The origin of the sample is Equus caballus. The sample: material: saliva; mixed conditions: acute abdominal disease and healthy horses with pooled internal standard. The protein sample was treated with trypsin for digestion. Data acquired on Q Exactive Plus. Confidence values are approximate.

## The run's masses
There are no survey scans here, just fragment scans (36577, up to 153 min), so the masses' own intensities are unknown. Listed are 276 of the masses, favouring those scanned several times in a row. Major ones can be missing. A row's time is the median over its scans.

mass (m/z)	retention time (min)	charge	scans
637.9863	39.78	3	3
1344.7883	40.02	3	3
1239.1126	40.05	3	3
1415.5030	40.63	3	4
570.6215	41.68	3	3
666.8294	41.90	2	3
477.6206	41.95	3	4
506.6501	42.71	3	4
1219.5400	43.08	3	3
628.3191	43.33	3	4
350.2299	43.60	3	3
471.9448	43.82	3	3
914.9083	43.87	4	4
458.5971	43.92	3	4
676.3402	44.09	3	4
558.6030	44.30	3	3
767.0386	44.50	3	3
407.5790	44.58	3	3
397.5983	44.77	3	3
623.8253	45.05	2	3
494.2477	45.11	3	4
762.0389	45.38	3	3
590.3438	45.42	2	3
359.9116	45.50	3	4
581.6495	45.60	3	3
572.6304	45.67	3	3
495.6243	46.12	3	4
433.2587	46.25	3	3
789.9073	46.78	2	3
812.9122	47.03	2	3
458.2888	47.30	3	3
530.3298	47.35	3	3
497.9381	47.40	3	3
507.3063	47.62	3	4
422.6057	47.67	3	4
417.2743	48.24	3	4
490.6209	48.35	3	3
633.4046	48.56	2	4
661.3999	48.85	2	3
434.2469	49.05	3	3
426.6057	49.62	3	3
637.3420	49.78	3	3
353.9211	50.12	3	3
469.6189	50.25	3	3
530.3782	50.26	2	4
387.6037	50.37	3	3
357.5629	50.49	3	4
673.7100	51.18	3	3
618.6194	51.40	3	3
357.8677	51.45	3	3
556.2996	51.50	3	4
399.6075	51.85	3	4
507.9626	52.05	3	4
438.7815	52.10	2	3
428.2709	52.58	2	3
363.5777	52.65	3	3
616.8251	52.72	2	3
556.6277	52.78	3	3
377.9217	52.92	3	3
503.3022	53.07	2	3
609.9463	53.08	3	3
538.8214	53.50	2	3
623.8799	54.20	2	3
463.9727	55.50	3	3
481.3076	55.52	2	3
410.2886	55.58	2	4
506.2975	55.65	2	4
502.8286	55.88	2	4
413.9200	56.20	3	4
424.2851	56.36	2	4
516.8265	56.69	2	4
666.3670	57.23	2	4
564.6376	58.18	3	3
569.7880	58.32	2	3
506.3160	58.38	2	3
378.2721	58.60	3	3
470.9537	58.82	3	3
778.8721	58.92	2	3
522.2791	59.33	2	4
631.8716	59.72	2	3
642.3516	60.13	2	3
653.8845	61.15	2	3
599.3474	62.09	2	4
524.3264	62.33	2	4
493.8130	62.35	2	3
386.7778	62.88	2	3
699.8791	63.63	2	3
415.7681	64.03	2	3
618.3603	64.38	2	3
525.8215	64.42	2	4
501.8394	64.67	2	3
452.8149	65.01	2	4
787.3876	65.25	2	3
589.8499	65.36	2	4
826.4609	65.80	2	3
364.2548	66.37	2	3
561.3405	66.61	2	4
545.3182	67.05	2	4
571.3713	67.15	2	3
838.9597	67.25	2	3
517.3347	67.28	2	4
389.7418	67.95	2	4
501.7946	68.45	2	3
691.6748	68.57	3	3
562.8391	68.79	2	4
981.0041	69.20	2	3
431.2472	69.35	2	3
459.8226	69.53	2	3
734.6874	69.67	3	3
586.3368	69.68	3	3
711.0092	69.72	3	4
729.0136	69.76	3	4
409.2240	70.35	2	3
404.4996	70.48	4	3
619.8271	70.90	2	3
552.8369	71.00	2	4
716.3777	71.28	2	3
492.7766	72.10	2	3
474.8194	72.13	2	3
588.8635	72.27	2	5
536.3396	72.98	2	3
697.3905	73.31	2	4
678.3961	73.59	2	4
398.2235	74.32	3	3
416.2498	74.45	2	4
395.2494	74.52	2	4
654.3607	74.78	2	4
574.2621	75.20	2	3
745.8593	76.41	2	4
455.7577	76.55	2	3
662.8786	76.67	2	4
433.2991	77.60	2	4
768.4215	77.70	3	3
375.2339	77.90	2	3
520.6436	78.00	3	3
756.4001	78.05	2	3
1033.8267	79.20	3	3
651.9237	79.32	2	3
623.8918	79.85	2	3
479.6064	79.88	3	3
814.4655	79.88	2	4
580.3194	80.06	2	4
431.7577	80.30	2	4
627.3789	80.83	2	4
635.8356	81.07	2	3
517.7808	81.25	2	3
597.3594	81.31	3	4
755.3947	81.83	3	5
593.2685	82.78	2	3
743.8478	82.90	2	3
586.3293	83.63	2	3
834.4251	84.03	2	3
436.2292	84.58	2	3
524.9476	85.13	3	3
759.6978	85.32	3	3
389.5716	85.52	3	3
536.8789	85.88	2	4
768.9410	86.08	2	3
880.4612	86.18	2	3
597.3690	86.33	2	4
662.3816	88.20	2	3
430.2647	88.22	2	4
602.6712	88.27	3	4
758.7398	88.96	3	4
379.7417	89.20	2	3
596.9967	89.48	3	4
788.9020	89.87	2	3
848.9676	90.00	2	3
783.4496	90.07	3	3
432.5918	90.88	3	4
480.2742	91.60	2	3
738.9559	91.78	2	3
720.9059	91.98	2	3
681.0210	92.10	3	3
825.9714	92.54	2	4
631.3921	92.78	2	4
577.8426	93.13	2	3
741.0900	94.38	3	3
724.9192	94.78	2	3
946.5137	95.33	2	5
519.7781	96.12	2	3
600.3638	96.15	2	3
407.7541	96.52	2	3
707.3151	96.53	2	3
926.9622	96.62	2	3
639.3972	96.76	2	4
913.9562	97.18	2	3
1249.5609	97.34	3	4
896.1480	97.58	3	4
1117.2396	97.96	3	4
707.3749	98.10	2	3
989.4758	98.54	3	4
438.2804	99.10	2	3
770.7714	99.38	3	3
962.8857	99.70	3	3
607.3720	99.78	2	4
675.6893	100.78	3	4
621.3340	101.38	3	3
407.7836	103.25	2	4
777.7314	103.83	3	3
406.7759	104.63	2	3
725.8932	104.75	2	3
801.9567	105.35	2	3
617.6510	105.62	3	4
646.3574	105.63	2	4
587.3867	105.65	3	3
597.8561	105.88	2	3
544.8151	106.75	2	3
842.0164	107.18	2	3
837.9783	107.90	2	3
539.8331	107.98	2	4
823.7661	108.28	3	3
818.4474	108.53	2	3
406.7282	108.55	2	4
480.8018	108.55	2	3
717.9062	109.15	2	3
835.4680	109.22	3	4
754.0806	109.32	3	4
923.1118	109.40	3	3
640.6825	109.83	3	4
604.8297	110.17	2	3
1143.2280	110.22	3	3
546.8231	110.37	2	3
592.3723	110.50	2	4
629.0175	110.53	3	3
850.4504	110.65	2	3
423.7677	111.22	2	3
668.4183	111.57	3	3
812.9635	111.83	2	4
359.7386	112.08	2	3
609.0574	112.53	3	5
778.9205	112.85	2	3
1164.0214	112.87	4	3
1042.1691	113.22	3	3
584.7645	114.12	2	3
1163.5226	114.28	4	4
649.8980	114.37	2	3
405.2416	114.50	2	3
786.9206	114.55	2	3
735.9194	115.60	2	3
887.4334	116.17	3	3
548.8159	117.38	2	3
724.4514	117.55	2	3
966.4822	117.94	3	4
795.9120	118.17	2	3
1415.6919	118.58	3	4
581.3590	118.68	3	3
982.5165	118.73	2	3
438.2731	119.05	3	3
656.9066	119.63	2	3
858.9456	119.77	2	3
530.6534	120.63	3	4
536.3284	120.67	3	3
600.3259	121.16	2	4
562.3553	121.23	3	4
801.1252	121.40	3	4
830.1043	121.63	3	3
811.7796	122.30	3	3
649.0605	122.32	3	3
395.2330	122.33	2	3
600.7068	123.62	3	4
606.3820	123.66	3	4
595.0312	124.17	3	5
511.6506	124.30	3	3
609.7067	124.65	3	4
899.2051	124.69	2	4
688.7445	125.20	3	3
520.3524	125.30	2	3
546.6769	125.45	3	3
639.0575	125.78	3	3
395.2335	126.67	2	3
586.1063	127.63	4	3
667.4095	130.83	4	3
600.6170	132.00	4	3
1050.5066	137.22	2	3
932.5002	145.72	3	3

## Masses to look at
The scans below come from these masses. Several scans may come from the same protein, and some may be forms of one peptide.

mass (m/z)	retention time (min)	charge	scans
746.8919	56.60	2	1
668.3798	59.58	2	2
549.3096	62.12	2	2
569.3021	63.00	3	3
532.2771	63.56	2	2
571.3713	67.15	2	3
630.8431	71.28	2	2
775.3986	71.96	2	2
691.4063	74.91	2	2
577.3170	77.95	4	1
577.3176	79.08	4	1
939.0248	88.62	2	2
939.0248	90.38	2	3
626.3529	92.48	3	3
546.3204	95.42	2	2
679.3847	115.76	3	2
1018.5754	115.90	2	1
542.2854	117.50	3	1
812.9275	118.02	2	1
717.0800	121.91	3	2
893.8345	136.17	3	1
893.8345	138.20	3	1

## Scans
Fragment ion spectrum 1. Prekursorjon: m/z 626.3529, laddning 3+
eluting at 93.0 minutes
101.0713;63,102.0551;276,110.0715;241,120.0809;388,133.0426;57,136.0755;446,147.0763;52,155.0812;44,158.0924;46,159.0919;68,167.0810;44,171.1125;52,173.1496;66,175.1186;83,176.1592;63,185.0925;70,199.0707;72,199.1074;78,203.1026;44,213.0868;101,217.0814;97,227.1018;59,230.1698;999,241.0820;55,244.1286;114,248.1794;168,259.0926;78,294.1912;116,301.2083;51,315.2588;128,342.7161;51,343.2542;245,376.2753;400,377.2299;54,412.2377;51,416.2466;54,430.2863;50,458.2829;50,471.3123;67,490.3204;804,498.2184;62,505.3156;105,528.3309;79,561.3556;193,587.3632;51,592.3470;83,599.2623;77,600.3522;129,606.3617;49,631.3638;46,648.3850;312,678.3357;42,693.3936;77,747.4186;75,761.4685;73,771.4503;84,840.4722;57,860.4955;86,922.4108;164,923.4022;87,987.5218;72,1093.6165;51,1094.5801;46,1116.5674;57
Ion assignments: y1 (376.2753), y3 (561.3556), y4 (648.3850), y5 (761.4685), b1 (343.2542), b2 (490.3204), b5 (771.4503), b7 (987.5218), b8 (1116.5674), y4-NH3 (631.3638), b6-H2O (840.4722), a1 (315.2588), int PPSSE (498.2184), imm. E (102.0551), imm. F (120.0809), cleaved tag (230.1698)
Call: (+229.16)-LFPPSSEELSANK(+229.16), 98%
From: Immmunoglobulin lambda light chain variable region (IGL, A0A0A1E470)

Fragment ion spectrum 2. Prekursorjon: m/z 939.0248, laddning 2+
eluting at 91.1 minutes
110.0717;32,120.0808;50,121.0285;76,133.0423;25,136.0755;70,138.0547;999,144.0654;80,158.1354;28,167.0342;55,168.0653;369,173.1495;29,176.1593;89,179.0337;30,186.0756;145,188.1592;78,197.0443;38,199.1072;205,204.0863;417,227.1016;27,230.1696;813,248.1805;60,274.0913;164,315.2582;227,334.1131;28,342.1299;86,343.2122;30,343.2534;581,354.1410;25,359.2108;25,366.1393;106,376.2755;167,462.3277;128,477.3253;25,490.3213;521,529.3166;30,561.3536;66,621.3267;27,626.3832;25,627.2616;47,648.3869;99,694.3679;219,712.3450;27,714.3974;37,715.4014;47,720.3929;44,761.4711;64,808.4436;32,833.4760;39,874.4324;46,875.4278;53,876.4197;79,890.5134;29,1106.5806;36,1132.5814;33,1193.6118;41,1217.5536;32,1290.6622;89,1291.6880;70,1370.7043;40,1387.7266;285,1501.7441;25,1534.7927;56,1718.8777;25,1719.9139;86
The same neutral mass as scan 1, in a different charge state, but 2 min earlier. Shared peaks include that scan's b1, b2, y1, y3, y4 and y5.
Ion assignments: y1 (376.2755), y3 (561.3536), y4 (648.3869), y5 (761.4711), y6 (890.5134), y8 (1106.5806), y9 (1193.6118), y10 (1290.6622), y11^2 (694.3679), y12 (1534.7927), b1 (343.2534), b2 (490.3213), b11 (1387.7266), y11-NH3 (1370.7043), a1 (315.2582), a2 (462.3277), int PPSSEE (627.2616), imm. F (120.0808), cleaved tag (230.1696)
Call: (+229.16)-LFPPSSEELSANK(+229.16), 99%
From: Immmunoglobulin lambda light chain variable region (IGL, A0A0A1E470)

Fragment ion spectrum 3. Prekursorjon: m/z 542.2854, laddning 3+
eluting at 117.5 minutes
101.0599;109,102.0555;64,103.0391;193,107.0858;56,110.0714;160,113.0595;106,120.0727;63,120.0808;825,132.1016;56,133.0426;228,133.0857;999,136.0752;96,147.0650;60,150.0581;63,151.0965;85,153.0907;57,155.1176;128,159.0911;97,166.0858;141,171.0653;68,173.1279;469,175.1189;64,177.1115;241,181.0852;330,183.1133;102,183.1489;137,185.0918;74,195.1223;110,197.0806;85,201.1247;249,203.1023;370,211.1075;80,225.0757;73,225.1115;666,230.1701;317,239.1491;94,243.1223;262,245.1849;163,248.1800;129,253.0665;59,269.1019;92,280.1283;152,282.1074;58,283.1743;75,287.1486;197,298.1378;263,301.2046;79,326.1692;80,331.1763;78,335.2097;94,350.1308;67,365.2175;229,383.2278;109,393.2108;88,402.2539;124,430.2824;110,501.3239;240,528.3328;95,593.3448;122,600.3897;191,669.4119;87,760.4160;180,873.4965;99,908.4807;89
Ion assignments: y2 (203.1023), b1 (301.2046), b2 (402.2539), b3 (501.3239), b4 (600.3897), b5 (760.4160), b6 (873.4965), y2-H2O (185.0918), int SDF (350.1308), imm. F (120.0808), imm. C(cam) (133.0426), cleaved tag (230.1701)
Call: (+229.16)-ATVVC(+57.02)LISDFSPS, 99%
From: Immmunoglobulin lambda light chain variable region (IGL, A0A0A1E470)

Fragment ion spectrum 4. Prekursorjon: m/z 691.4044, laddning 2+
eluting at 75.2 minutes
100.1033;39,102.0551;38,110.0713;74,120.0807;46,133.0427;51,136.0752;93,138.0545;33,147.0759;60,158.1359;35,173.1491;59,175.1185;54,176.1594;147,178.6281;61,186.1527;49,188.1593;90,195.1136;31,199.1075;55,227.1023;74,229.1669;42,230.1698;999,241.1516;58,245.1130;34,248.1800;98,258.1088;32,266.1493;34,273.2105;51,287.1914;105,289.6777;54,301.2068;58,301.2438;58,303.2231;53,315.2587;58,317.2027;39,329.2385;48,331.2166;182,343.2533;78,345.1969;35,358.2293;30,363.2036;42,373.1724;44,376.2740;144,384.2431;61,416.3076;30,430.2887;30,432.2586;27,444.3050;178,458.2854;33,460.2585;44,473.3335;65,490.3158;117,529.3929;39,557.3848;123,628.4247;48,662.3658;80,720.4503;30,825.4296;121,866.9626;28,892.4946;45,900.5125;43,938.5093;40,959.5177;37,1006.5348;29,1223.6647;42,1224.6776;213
Ion assignments: y1 (376.2740), y2 (490.3158), y4 (662.3658), y5 (825.4296), y6 (938.5093), b1 (331.2166), b2 (444.3050), b3 (557.3848), b4 (720.4503), b6 (892.4946), b7 (1006.5348), a1 (303.2231), a2 (416.3076), a3 (529.3929), imm. Y (136.0752), cleaved tag (230.1698)
Call: (+229.16)-TLIYGDNK(+229.16), 90%
From: Immmunoglobulin lambda light chain variable region (IGL, A0A0A1E470)

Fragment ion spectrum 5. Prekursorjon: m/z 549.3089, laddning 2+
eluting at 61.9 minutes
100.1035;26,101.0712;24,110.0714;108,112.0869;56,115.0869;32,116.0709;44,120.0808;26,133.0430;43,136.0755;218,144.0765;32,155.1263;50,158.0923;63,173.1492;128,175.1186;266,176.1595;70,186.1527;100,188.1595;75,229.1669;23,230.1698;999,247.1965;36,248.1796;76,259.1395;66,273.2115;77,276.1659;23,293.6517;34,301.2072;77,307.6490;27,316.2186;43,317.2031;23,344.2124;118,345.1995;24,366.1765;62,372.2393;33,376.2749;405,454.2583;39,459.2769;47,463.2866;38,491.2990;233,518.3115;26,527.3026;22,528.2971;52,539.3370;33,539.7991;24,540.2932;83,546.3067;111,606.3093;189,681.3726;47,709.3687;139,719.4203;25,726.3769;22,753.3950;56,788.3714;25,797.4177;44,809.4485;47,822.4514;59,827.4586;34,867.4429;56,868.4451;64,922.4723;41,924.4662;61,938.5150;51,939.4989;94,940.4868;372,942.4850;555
Ion assignments: y1 (175.1186), y2 (276.1659), y6 (726.3769), y7 (797.4177), b1 (301.2072), b2 (372.2393), b3 (459.2769), b4 (546.3067), b5 (709.3687), b6 (822.4514), y1-NH3 (158.0923), y2-NH3 (259.1395), b4-H2O (528.2971), a1 (273.2115), a4 (518.3115), a5 (681.3726), imm. R-NH3 (112.0869), imm. Y (136.0755), cleaved tag (230.1698)
Call: (+229.16)-AASSYLTR, 99%
From: Immmunoglobulin lambda light chain variable region (IGL, A0A0A1E470)

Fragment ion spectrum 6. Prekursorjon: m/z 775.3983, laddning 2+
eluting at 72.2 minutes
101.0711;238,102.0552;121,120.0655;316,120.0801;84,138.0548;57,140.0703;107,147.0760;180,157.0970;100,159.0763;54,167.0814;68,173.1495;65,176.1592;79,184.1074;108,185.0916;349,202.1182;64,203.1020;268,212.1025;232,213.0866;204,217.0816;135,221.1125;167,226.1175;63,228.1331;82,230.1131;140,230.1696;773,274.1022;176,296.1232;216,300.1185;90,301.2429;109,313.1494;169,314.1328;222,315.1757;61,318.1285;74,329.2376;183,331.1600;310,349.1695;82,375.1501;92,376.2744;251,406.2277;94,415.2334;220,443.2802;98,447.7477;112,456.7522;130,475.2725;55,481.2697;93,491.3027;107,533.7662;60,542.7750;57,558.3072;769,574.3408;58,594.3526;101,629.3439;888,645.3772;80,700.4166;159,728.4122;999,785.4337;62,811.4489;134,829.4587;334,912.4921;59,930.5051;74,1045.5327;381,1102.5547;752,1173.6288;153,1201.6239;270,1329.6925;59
Ion assignments: y1 (120.0655), y2 (221.1125), y3 (349.1695), b1 (329.2376), b2 (443.2802), b3 (558.3072), b4 (629.3439), b5 (728.4122), b6 (829.4587), b7 (930.5051), b8 (1045.5327), b9 (1102.5547), b10 (1201.6239), b11 (1329.6925), y1-H2O (102.0552), y2-H2O (203.1020), y3-H2O (331.1600), b6-H2O (811.4489), b7-H2O (912.4921), a1 (301.2429), a5 (700.4166), a10 (1173.6288), int GV (157.0970), int QT-CO (202.1182), int QT-H2O (212.1025), int TD (217.0816), int VQ (228.1331), int QT (230.1131), int TDG (274.1022), int TTD-H2O (300.1185), int TTD (318.1285), int TTDG (375.1501), imm. Q (101.0711), cleaved tag (230.1696)
Call: (+229.16)-VNDAVTTDGVQTT, 99%
From: Immmunoglobulin lambda light chain variable region (IGL, A0A0A1E470)

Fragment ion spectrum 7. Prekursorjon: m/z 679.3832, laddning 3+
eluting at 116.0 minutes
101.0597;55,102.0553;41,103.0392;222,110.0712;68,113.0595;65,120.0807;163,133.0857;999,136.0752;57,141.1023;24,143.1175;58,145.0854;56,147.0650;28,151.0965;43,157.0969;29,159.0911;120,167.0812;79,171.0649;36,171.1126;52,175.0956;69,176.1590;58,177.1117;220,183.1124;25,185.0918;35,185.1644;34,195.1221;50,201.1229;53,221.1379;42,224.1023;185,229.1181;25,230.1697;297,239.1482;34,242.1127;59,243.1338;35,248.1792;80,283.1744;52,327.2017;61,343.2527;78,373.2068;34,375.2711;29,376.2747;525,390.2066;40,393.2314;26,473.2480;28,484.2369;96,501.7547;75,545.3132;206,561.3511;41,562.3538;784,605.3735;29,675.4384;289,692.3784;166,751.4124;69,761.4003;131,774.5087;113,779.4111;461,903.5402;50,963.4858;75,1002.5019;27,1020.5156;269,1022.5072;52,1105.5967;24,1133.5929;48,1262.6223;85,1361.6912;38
Ion assignments: y1 (376.2747), y2 (562.3538), y3 (675.4384), y4 (774.5087), y5 (903.5402), b1 (343.2527), b3 (545.3132), b4 (692.3784), b5 (779.4111), b7 (963.4858), b8 (1020.5156), b9 (1133.5929), b10 (1262.6223), b11 (1361.6912), b5-H2O (761.4003), b8-H2O (1002.5019), a5 (751.4124), a9 (1105.5967), int GL-CO (143.1175), int SP-CO (157.0969), int SP-H2O (167.0812), int GL (171.1126), int SP (185.0918), int EV-CO (201.1229), int PSG-H2O (224.1023), int EV (229.1181), int PSG (242.1127), int LE (243.1338), int PSGLE (484.2369), imm. E (102.0553), imm. F (120.0807), imm. W (159.0911), cleaved tag (230.1697)
Call: (+229.16)-ISDFSPSGLEVIWK(+229.16), 90%
From: Immmunoglobulin lambda light chain variable region (IGL, A0A0A1E470)

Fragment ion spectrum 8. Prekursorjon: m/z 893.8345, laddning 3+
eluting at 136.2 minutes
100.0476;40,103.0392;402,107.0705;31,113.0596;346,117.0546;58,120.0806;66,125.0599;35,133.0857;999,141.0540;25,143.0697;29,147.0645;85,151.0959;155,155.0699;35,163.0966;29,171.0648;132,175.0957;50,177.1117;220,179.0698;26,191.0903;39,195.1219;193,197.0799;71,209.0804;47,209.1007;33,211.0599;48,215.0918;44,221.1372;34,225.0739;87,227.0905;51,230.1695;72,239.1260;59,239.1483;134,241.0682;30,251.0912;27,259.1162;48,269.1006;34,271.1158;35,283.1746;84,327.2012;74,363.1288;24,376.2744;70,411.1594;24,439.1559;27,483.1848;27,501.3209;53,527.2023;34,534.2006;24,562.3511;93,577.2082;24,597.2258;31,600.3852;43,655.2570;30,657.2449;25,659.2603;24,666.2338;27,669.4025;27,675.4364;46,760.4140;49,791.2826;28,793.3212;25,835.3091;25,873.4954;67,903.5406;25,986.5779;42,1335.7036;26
Against scan 7, the neutral mass is about 643.35 Da heavier. Recurring here: scan 7's y1, y2, y3 and y5. Moved by the same mass: scan 7's b4 to 1335.7036 (b10 here).
Ion assignments: y1 (376.2744), y2 (562.3511), y3 (675.4364), y5 (903.5406), b3 (501.3209), b4 (600.3852), b5 (760.4140), b6 (873.4954), b7 (986.5779), b10 (1335.7036), imm. F (120.0806), cleaved tag (230.1695)
Call: (+229.16)-ATVVC(+57.02)LISDFSPSGLEVIWK(+229.16), 90%
From: Immmunoglobulin lambda light chain variable region (IGL, A0A0A1E470)

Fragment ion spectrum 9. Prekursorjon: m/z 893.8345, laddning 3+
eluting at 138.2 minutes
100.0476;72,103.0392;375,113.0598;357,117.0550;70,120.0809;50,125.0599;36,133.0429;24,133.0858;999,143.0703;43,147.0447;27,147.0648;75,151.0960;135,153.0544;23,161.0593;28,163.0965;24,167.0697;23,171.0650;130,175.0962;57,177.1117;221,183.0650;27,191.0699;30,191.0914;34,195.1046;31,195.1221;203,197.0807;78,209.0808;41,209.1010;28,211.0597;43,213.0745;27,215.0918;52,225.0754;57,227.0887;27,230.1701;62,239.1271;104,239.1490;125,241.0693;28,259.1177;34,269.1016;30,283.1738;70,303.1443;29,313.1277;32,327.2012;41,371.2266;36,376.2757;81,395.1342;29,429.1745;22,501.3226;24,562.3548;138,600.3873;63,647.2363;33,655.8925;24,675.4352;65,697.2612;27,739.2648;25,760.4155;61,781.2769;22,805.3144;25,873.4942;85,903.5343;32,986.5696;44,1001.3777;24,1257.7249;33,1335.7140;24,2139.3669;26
The same precursor as scan 8, but 2 min later. Shared peaks include scan 8's b5, b6, b7, b10, y1, y2, y3 and y5.
Ion assignments: y1 (376.2757), y2 (562.3548), y3 (675.4352), y5 (903.5343), y9 (1257.7249), b3 (501.3226), b4 (600.3873), b5 (760.4155), b6 (873.4942), b7 (986.5696), b10 (1335.7140), imm. F (120.0809), imm. C(cam) (133.0429), cleaved tag (230.1701)
Call: (+229.16)-ATVVC(+57.02)LISDFSPSGLEVIWK(+229.16), 90%
From: Immmunoglobulin lambda light chain variable region (IGL, A0A0A1E470)

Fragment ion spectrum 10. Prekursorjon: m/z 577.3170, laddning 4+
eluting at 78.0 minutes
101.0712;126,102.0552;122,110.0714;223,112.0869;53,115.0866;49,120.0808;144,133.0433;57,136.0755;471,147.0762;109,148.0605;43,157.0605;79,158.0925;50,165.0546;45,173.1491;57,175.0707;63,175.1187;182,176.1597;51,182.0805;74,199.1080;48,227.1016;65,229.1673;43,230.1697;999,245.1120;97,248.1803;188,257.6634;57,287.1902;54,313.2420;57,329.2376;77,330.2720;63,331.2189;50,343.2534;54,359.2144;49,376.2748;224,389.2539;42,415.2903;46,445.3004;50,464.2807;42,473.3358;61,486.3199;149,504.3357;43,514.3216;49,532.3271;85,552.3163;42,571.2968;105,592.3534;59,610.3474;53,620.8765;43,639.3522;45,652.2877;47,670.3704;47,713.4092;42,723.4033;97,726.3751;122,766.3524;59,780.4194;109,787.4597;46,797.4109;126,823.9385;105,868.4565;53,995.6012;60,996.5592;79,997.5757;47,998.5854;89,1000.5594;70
Compared with scan 5, the neutral mass is about 1208.64 Da heavier. The peaks in common include scan 5's y1, y6 and y7.
Ion assignments: y1 (175.1187), y3 (389.2539), y4 (552.3163), y5 (639.3522), y6 (726.3751), y7 (797.4109), y8 (868.4565), y11^2 (723.4033), y12^2 (780.4194), y13^2 (823.9385), b2 (175.0707), b3 (532.3271), y1-NH3 (158.0925), b2-H2O (157.0605), b3-H2O (514.3216), b3-H2O^2 (257.6634), a2 (147.0762), a3 (504.3357), imm. Q (101.0712), imm. R-NH3 (112.0869), imm. Y (136.0755), cleaved tag (230.1697)
Call: SSK(+229.16)QSNGK(+229.16)YAASSYLTR, 99%
From: Immmunoglobulin lambda light chain variable region (IGL, A0A0A1E470)

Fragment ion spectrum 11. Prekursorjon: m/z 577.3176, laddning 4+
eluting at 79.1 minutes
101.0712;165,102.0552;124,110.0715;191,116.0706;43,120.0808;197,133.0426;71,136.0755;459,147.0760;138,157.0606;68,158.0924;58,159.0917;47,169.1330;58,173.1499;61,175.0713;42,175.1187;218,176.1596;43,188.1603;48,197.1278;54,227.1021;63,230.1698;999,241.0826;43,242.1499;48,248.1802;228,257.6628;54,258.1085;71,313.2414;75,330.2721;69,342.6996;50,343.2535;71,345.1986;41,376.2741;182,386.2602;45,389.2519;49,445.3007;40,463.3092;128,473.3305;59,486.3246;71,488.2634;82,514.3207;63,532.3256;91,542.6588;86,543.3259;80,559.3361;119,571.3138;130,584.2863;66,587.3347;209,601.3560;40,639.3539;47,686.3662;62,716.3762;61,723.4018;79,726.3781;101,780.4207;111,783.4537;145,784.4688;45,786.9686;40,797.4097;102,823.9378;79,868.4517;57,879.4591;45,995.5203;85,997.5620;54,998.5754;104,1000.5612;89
Same precursor as scan 10. Recurring here: scan 10's y1, y3, y6, y7, y8, y11^2, y12^2 and y13^2.
Ion assignments: y1 (175.1187), y3 (389.2519), y6 (726.3781), y7 (797.4097), y8 (868.4517), y11^2 (723.4018), y12^2 (780.4207), y13^2 (823.9378), b2 (175.0713), b3 (532.3256), y1-NH3 (158.0924), y14-NH3^2 (879.4591), b2-H2O (157.0606), b3-H2O (514.3207), b3-H2O^2 (257.6628), a2 (147.0760), imm. Q (101.0712), imm. Y (136.0755), cleaved tag (230.1698)
Call: SSK(+229.16)QSNGK(+229.16)YAASSYLTR, 99%
From: Immmunoglobulin lambda light chain variable region (IGL, A0A0A1E470)

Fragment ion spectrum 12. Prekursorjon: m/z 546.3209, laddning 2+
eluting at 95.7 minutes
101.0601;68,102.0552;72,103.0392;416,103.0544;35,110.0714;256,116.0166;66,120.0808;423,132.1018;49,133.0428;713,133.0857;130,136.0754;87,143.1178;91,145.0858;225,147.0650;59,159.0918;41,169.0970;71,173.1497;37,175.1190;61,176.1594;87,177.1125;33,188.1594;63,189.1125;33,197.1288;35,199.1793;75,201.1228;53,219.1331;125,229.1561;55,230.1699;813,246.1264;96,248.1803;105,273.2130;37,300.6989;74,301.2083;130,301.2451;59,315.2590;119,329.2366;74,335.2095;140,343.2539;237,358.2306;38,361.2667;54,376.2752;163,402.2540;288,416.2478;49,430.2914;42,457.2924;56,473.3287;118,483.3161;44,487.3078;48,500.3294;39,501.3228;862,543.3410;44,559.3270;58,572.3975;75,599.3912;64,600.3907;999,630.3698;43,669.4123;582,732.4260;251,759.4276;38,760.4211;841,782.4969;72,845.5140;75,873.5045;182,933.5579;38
Compared with scan 3, this peptide measures about 533.21 Da lighter. The peaks in common include that scan's b1, b2, b3, b4, b5 and b6.
Ion assignments: y2 (219.1331), b1 (301.2083), b2 (402.2540), b3 (501.3228), b4 (600.3907), b5 (760.4211), b6 (873.5045), y2-H2O (201.1228), b3-H2O (483.3161), a1 (273.2130), a3 (473.3287), a4 (572.3975), a5 (732.4260), a6 (845.5140), imm. C(cam) (133.0428), cleaved tag (230.1699)
Call: (+229.16)-ATVVC(+57.02)LIS, 99%
From: Immmunoglobulin lambda light chain variable region (IGL, A0A0A1E470)

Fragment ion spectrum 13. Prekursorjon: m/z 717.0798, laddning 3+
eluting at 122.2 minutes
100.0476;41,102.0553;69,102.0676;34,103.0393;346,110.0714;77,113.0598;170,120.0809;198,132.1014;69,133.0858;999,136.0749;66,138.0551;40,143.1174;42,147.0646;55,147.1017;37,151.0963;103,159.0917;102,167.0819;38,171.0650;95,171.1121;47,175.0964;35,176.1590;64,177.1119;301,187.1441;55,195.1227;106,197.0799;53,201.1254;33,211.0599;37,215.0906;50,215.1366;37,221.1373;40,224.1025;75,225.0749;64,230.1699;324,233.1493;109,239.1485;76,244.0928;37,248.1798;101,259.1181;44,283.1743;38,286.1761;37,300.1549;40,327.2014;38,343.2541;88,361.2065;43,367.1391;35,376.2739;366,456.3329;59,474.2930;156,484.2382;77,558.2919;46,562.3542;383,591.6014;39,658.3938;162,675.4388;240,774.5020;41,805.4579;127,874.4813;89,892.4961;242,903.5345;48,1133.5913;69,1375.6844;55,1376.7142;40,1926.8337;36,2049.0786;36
Against scan 7, the neutral mass is about 113.09 Da heavier. Shared peaks include that scan's b1, y1, y2, y3, y4 and y5. Moved by the same mass: that scan's b3 to 658.3938 (b4 here), b4 to 805.4579 (b5 here), b5 to 892.4961 (b6 here), b8 to 1133.5913 (b9 here).
Ion assignments: y1 (376.2739), y2 (562.3542), y3 (675.4388), y4 (774.5020), y5 (903.5345), b1 (343.2541), b2 (456.3329), b4 (658.3938), b5 (805.4579), b6 (892.4961), b9 (1133.5913), b6-H2O (874.4813), int GLE (300.1549), int PSGLE (484.2382), imm. E (102.0553), imm. F (120.0809), imm. W (159.0917), cleaved tag (230.1699)
Call: (+229.16)-LISDFSPSGLEVIWK(+229.16), 99%
From: Immmunoglobulin lambda light chain variable region (IGL, A0A0A1E470)

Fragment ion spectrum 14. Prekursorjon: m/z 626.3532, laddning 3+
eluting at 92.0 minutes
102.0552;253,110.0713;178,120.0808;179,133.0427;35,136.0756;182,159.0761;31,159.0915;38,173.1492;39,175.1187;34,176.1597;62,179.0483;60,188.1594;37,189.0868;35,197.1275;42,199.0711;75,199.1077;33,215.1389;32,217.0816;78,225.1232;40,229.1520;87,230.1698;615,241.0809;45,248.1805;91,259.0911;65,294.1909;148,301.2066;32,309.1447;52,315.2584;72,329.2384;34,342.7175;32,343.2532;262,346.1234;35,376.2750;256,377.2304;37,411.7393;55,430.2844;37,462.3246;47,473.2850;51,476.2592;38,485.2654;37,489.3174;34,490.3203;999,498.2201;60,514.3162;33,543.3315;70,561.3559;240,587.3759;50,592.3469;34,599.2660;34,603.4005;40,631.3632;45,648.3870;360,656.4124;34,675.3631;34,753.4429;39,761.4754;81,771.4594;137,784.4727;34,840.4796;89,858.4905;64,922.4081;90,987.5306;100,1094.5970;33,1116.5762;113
Same precursor as scan 1. Recurring here: that scan's b2, b5, b7, b8, y1, y3, y4 and y5.
Ion assignments: y1 (376.2750), y3 (561.3559), y4 (648.3870), y5 (761.4754), b1 (343.2532), b2 (490.3203), b3 (587.3759), b5 (771.4594), b6 (858.4905), b7 (987.5306), b8 (1116.5762), y4-NH3 (631.3632), b5-H2O (753.4429), b6-H2O (840.4796), a1 (315.2584), a2 (462.3246), int SA (159.0761), int SE-CO (189.0868), int SE-H2O (199.0711), int SE (217.0816), int EE-H2O (241.0809), int EE (259.0911), int SEE (346.1234), int PPSSE (498.2201), imm. E (102.0552), imm. F (120.0808), cleaved tag (230.1698)
Call: (+229.16)-LFPPSSEELSANK(+229.16), 99%
From: Immmunoglobulin lambda light chain variable region (IGL, A0A0A1E470)

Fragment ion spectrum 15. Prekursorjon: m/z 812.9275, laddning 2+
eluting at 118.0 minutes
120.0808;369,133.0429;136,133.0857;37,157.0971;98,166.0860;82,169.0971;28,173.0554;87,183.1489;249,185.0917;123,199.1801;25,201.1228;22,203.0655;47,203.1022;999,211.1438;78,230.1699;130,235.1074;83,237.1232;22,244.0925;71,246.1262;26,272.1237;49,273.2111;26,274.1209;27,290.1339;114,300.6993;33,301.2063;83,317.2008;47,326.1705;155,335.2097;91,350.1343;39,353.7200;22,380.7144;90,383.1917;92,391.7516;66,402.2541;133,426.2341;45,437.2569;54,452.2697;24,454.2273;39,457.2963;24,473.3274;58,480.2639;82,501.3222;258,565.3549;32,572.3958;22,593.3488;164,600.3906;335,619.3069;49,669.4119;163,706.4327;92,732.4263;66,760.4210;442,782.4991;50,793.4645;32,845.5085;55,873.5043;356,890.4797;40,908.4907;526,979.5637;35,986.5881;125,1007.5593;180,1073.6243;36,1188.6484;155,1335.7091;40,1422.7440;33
The same neutral mass as scan 3, in a different charge state. Recurring here: scan 3's b1, b2, b3, b4, b5, b6 and y2.
Ion assignments: y2 (203.1022), y3 (290.1339), b1 (301.2063), b2 (402.2541), b3 (501.3222), b4 (600.3906), b5 (760.4210), b6 (873.5043), b7 (986.5881), b8 (1073.6243), b9 (1188.6484), b10 (1335.7091), b11 (1422.7440), y2-H2O (185.0917), y3-H2O (272.1237), a1 (273.2111), a3 (473.3274), a4 (572.3958), a5 (732.4263), a6 (845.5085), int TV (201.1228), int SD (203.0655), int FS (235.1074), int C(+57.02)L-CO (246.1262), int C(+57.02)L (274.1209), int SDF (350.1343), imm. F (120.0808), imm. C(cam) (133.0429), cleaved tag (230.1699)
Call: (+229.16)-ATVVC(+57.02)LISDFSPS, 99%
From: Immmunoglobulin lambda light chain variable region (IGL, A0A0A1E470)

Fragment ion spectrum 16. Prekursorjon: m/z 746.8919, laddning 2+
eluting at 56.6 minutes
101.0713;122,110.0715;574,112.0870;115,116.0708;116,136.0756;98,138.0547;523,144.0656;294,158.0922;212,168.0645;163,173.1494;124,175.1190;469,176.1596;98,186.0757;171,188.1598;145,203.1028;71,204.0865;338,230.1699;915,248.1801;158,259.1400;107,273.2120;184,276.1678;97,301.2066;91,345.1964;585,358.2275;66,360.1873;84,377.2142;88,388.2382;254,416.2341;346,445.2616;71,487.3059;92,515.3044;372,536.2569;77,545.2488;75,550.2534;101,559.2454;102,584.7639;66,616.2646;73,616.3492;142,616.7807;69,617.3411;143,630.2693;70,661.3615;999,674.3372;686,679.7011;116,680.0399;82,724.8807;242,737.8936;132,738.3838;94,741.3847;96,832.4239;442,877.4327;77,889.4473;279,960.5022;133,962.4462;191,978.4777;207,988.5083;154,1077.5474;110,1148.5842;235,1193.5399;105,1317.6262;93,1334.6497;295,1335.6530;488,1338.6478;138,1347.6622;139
Ion assignments: y1 (175.1190), y2 (276.1678), y3 (377.2142), y6 (661.3615), y8 (877.4327), y9 (978.4777), y10 (1077.5474), y11 (1148.5842), b1 (345.1964), b2 (416.2341), b3 (515.3044), b4 (616.3492), b6 (832.4239), b7 (889.4473), b8 (988.5083), y1-NH3 (158.0922), y2-NH3 (259.1400), y3-NH3 (360.1873), a2 (388.2382), a3 (487.3059), p-H2O^2 (737.8936), p-NH3^2 (738.3838), int TT (203.1028), imm. Q (101.0713), imm. R-NH3 (112.0870), cleaved tag (230.1699)
Call: (+229.16)-DAVTTDGVQTTR, 99%
From: Immmunoglobulin lambda light chain variable region (IGL, A0A0A1E470)

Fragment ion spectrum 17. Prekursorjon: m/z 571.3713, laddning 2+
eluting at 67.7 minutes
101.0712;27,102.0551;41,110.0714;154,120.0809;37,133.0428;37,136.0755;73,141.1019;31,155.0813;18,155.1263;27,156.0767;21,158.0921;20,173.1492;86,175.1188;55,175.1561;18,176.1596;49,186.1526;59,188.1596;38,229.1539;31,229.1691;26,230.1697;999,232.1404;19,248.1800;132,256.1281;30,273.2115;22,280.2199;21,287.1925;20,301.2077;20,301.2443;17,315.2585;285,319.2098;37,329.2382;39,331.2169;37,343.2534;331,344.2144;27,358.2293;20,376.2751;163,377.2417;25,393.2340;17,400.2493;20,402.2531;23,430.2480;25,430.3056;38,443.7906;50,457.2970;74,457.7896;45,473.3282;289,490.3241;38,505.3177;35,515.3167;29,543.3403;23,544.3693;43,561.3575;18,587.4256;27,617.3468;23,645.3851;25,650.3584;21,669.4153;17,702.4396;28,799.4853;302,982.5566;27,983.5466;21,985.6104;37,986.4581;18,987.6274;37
Ion assignments: y1 (376.2751), y2 (473.3282), y3 (544.3693), y5 (702.4396), y6 (799.4853), y6^2 (400.2493), b1 (343.2534), b5 (669.4153), a1 (315.2585), int PGT (256.1281), cleaved tag (230.1697)
Call: (+229.16)-IPGTAPK(+229.16), 90% / (+229.16)-LPGTAPK(+229.16), 5%
From: Immmunoglobulin lambda light chain variable region (IGL, A0A0A1E470)

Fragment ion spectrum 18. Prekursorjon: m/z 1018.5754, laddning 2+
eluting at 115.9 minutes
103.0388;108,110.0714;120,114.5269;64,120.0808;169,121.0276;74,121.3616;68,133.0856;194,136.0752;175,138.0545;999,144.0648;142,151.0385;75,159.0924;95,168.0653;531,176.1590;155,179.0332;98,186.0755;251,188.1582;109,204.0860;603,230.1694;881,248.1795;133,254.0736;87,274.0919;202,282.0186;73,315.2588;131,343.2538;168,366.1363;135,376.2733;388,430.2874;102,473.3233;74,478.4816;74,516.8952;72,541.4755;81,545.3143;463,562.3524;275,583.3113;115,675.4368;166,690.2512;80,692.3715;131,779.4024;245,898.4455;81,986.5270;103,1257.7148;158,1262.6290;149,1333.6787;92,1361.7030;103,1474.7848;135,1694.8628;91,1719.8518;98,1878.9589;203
Same neutral mass as scan 7, at another charge and at about the same time. Shared peaks include scan 7's b3, b4, b5, b10, b11, y1, y2 and y3.
Ion assignments: y1 (376.2733), y2 (562.3524), y3 (675.4368), y9 (1257.7148), b1 (343.2538), b2 (430.2874), b3 (545.3143), b4 (692.3715), b5 (779.4024), b10 (1262.6290), b11 (1361.7030), b12 (1474.7848), a1 (315.2588), imm. F (120.0808), imm. W (159.0924), cleaved tag (230.1694)
Call: (+229.16)-ISDFSPSGLEVIWK(+229.16), 99%
From: Immmunoglobulin lambda light chain variable region (IGL, A0A0A1E470)

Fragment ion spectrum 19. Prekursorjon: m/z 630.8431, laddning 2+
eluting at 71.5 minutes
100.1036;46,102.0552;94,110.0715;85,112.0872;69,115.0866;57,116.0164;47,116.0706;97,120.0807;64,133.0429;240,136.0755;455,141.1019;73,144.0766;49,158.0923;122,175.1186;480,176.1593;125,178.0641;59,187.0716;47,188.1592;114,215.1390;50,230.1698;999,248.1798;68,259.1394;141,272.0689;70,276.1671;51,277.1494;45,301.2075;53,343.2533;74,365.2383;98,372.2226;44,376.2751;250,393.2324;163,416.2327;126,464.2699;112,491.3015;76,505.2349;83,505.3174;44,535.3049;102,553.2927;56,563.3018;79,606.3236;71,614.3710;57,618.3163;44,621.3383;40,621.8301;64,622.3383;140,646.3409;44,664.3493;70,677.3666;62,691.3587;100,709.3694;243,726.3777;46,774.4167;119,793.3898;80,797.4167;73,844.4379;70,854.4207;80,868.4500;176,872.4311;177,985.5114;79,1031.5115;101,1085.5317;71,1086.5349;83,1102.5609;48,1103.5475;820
Relative to scan 5, this peptide measures about 163.07 Da heavier. Shared peaks include that scan's y1, y2, y6 and y7. Shifted by that mass: scan 5's b1 to 464.2699 (b2 here), b2 to 535.3049 (b3 here), b3 to 622.3383 (b4 here), b4 to 709.3694 (b5 here), b5 to 872.4311 (b6 here).
Ion assignments: y1 (175.1186), y2 (276.1671), y6 (726.3777), y7 (797.4167), y8 (868.4500), b1 (393.2324), b2 (464.2699), b3 (535.3049), b4 (622.3383), b5 (709.3694), b6 (872.4311), b7 (985.5114), y1-NH3 (158.0923), y2-NH3 (259.1394), y3-NH3 (372.2226), y5-H2O (621.3383), b5-H2O (691.3587), b6-H2O (854.4207), a1 (365.2383), a6 (844.4379), p-H2O^2 (621.8301), imm. R-NH3 (112.0872), imm. Y (136.0755), cleaved tag (230.1698)
Call: (+229.16)-YAASSYLTR, 99%
From: Immmunoglobulin lambda light chain variable region (IGL, A0A0A1E470)
Probably mixed in: (+229.16)-ADFTEC(+57.02)C(+57.02)PADDK(+229.16)/3 at m/z 629.63, with y1 (376.2751), b2 (416.2327), y2 (491.3015), b3 (563.3018), y3 (606.3236), b4 (664.3493), y4 (677.3666), y5 (774.4167), b5 (793.3898)

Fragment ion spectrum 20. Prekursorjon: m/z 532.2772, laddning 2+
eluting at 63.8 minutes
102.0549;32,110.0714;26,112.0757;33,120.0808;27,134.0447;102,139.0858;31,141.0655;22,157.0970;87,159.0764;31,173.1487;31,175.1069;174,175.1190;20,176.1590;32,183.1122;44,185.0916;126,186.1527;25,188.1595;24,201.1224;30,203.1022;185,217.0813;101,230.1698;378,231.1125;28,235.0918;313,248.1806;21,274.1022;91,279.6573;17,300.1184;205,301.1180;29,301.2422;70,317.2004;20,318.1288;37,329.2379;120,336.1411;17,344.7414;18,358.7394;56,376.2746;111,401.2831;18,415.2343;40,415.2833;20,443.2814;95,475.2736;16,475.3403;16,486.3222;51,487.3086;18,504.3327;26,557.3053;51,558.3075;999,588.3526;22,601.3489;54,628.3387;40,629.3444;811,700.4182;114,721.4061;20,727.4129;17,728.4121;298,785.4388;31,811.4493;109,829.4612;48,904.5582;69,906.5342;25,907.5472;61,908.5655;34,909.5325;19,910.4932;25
Against scan 6, this peptide measures about 486.24 Da lighter. Shared peaks include scan 6's b1, b2, b3, b4, b5 and b6.
Ion assignments: y1 (134.0447), y2 (235.0918), y3 (336.1411), b1 (329.2379), b2 (443.2814), b3 (558.3075), b4 (629.3444), b5 (728.4121), b6 (829.4612), y2-H2O (217.0813), y3-H2O (318.1288), b6-H2O (811.4493), a1 (301.2422), a2 (415.2833), a4 (601.3489), a5 (700.4182), int TT-CO (175.1069), int VT-H2O (183.1122), int TT-H2O (185.0916), int VT (201.1224), int TT (203.1022), cleaved tag (230.1698)
Call: (+229.16)-VNDAVTTD, 99%
From: Immmunoglobulin lambda light chain variable region (IGL, A0A0A1E470)

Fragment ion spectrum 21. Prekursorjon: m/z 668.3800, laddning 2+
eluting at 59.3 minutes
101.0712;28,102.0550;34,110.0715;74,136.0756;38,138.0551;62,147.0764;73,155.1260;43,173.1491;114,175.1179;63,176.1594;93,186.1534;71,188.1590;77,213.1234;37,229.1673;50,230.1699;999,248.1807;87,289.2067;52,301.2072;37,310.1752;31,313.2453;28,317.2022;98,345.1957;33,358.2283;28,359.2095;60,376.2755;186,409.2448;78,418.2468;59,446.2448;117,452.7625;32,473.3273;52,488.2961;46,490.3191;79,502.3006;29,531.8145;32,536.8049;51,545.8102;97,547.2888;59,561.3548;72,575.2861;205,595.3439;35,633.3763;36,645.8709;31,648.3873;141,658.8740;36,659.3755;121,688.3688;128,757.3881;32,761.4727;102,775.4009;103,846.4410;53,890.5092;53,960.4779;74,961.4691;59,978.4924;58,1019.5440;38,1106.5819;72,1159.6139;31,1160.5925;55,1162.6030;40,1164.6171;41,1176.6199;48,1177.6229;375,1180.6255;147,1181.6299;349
Relative to scan 2, this peptide measures about 541.29 Da lighter. The peaks in common include that scan's y1, y3, y4, y5 and y6. Shifted by that mass: scan 2's b11 to 846.4410 (b6 here).
Ion assignments: y1 (376.2755), y2 (490.3191), y3 (561.3548), y4 (648.3873), y5 (761.4727), y6 (890.5092), y7 (1019.5440), b1 (317.2022), b2 (446.2448), b3 (575.2861), b4 (688.3688), b5 (775.4009), b6 (846.4410), b7 (960.4779), b5-H2O (757.3881), a1 (289.2067), a2 (418.2468), a3 (547.2888), p-H2O^2 (659.3755), imm. E (102.0550), cleaved tag (230.1699)
Call: (+229.16)-SEELSANK(+229.16), 99%
From: Immmunoglobulin lambda light chain variable region (IGL, A0A0A1E470)

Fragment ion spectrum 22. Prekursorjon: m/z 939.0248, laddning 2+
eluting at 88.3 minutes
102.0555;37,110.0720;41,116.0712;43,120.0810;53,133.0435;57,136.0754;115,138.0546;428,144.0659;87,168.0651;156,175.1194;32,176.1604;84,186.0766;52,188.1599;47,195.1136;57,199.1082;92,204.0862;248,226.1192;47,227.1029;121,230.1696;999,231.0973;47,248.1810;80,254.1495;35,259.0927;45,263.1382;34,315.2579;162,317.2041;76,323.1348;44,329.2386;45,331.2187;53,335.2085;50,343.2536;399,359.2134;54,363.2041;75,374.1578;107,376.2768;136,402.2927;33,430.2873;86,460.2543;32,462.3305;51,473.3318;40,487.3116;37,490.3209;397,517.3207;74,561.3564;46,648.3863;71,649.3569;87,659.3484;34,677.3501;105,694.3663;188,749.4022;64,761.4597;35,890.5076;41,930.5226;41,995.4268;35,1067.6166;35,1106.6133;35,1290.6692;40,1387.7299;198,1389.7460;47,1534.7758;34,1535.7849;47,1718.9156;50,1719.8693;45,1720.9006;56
Same precursor as scan 2, but 3 min earlier. The peaks in common include scan 2's b11, y1, y3, y4, y6, y10, y11^2 and y12.
Ion assignments: y1 (376.2768), y3 (561.3564), y4 (648.3863), y6 (890.5076), y10 (1290.6692), y11^2 (694.3663), y12 (1534.7758), b1 (343.2536), b2 (490.3209), b11 (1387.7299), a1 (315.2579), a2 (462.3305), imm. E (102.0555), imm. F (120.0810), cleaved tag (230.1696), y12+i (1535.7849)
Call: (+229.16)-LFPPSSEELSANK(+229.16), 99%
From: Immmunoglobulin lambda light chain variable region (IGL, A0A0A1E470)

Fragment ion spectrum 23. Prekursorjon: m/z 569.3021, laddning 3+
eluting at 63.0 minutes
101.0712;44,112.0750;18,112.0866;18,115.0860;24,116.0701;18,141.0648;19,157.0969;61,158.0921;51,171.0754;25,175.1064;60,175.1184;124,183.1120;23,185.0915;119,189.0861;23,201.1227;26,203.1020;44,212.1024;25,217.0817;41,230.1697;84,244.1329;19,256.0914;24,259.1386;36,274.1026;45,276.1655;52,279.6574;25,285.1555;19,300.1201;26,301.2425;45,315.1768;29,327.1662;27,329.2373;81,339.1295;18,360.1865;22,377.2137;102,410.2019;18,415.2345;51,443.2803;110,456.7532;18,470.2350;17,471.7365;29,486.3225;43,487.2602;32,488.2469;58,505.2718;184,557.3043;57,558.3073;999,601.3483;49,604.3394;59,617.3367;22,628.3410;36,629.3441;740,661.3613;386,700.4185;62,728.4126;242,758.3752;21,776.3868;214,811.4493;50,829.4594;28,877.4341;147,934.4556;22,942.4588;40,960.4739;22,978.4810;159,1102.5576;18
Against scan 6, the neutral mass is about 156.10 Da heavier. Recurring here: that scan's b1, b2, b3, b4, b5, b6 and b9. Shifted by that mass: that scan's y1 to 276.1655 (y2 here), y2 to 377.2137 (y3 here), y3 to 505.2718 (y4 here).
Ion assignments: y1 (175.1184), y2 (276.1655), y3 (377.2137), y4 (505.2718), y5 (604.3394), y6 (661.3613), y7 (776.3868), y8 (877.4341), y9 (978.4810), b1 (329.2373), b2 (443.2803), b3 (558.3073), b4 (629.3441), b5 (728.4126), b6 (829.4594), b9 (1102.5576), y1-NH3 (158.0921), y2-NH3 (259.1386), y3-NH3 (360.1865), y4-H2O (487.2602), y4-NH3 (488.2469), y4-H2O^2 (244.1329), y7-H2O (758.3752), y9-H2O (960.4739), b6-H2O (811.4493), a1 (301.2425), a4 (601.3483), a5 (700.4185), int GV (157.0969), int TT-CO (175.1064), int VT-H2O (183.1120), int TT-H2O (185.0915), int TD-CO (189.0861), int VT (201.1227), int TT (203.1020), int TD (217.0817), int TDG-H2O (256.0914), int TDG (274.1026), int GVQ (285.1555), imm. Q (101.0712), imm. R-NH3 (112.0866), cleaved tag (230.1697)
Call: (+229.16)-VNDAVTTDGVQTTR, 99%
From: Immmunoglobulin lambda light chain variable region (IGL, A0A0A1E470)

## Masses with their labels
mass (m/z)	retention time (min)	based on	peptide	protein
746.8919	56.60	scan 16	(+229.16)-DAVTTDGVQTTR	IGL
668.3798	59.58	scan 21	(+229.16)-SEELSANK(+229.16)	IGL
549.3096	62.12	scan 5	(+229.16)-AASSYLTR	IGL
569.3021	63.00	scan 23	(+229.16)-VNDAVTTDGVQTTR	IGL
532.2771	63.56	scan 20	(+229.16)-VNDAVTTD	IGL
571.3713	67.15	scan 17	(+229.16)-IPGTAPK(+229.16)	IGL
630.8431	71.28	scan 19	(+229.16)-YAASSYLTR	IGL
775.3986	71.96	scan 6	(+229.16)-VNDAVTTDGVQTT	IGL
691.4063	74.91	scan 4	(+229.16)-TLIYGDNK(+229.16)	IGL
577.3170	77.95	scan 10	SSK(+229.16)QSNGK(+229.16)YAASSYLTR	IGL
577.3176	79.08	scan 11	SSK(+229.16)QSNGK(+229.16)YAASSYLTR	IGL
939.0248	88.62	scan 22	(+229.16)-LFPPSSEELSANK(+229.16)	IGL
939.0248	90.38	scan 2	(+229.16)-LFPPSSEELSANK(+229.16)	IGL
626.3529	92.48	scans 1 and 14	(+229.16)-LFPPSSEELSANK(+229.16)	IGL
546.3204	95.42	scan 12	(+229.16)-ATVVC(+57.02)LIS	IGL
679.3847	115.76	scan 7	(+229.16)-ISDFSPSGLEVIWK(+229.16)	IGL
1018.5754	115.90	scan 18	(+229.16)-ISDFSPSGLEVIWK(+229.16)	IGL
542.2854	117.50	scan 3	(+229.16)-ATVVC(+57.02)LISDFSPS	IGL
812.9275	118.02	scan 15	(+229.16)-ATVVC(+57.02)LISDFSPS	IGL
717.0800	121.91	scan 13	(+229.16)-LISDFSPSGLEVIWK(+229.16)	IGL
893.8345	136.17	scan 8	(+229.16)-ATVVC(+57.02)LISDFSPSGLEVIWK(+229.16)	IGL
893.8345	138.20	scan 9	(+229.16)-ATVVC(+57.02)LISDFSPSGLEVIWK(+229.16)	IGL

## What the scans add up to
- Scans 1, 2, 3, 4, 5, 6, 7, 8, 9, 10, 11, 12, 13, 14, 15, 16, 17, 18, 19, 20, 21, 22 and 23: 16 peptides of Immmunoglobulin lambda light chain variable region (IGL, A0A0A1E470). These scans cover residues 60-74 and 142-205 of its 226 residues.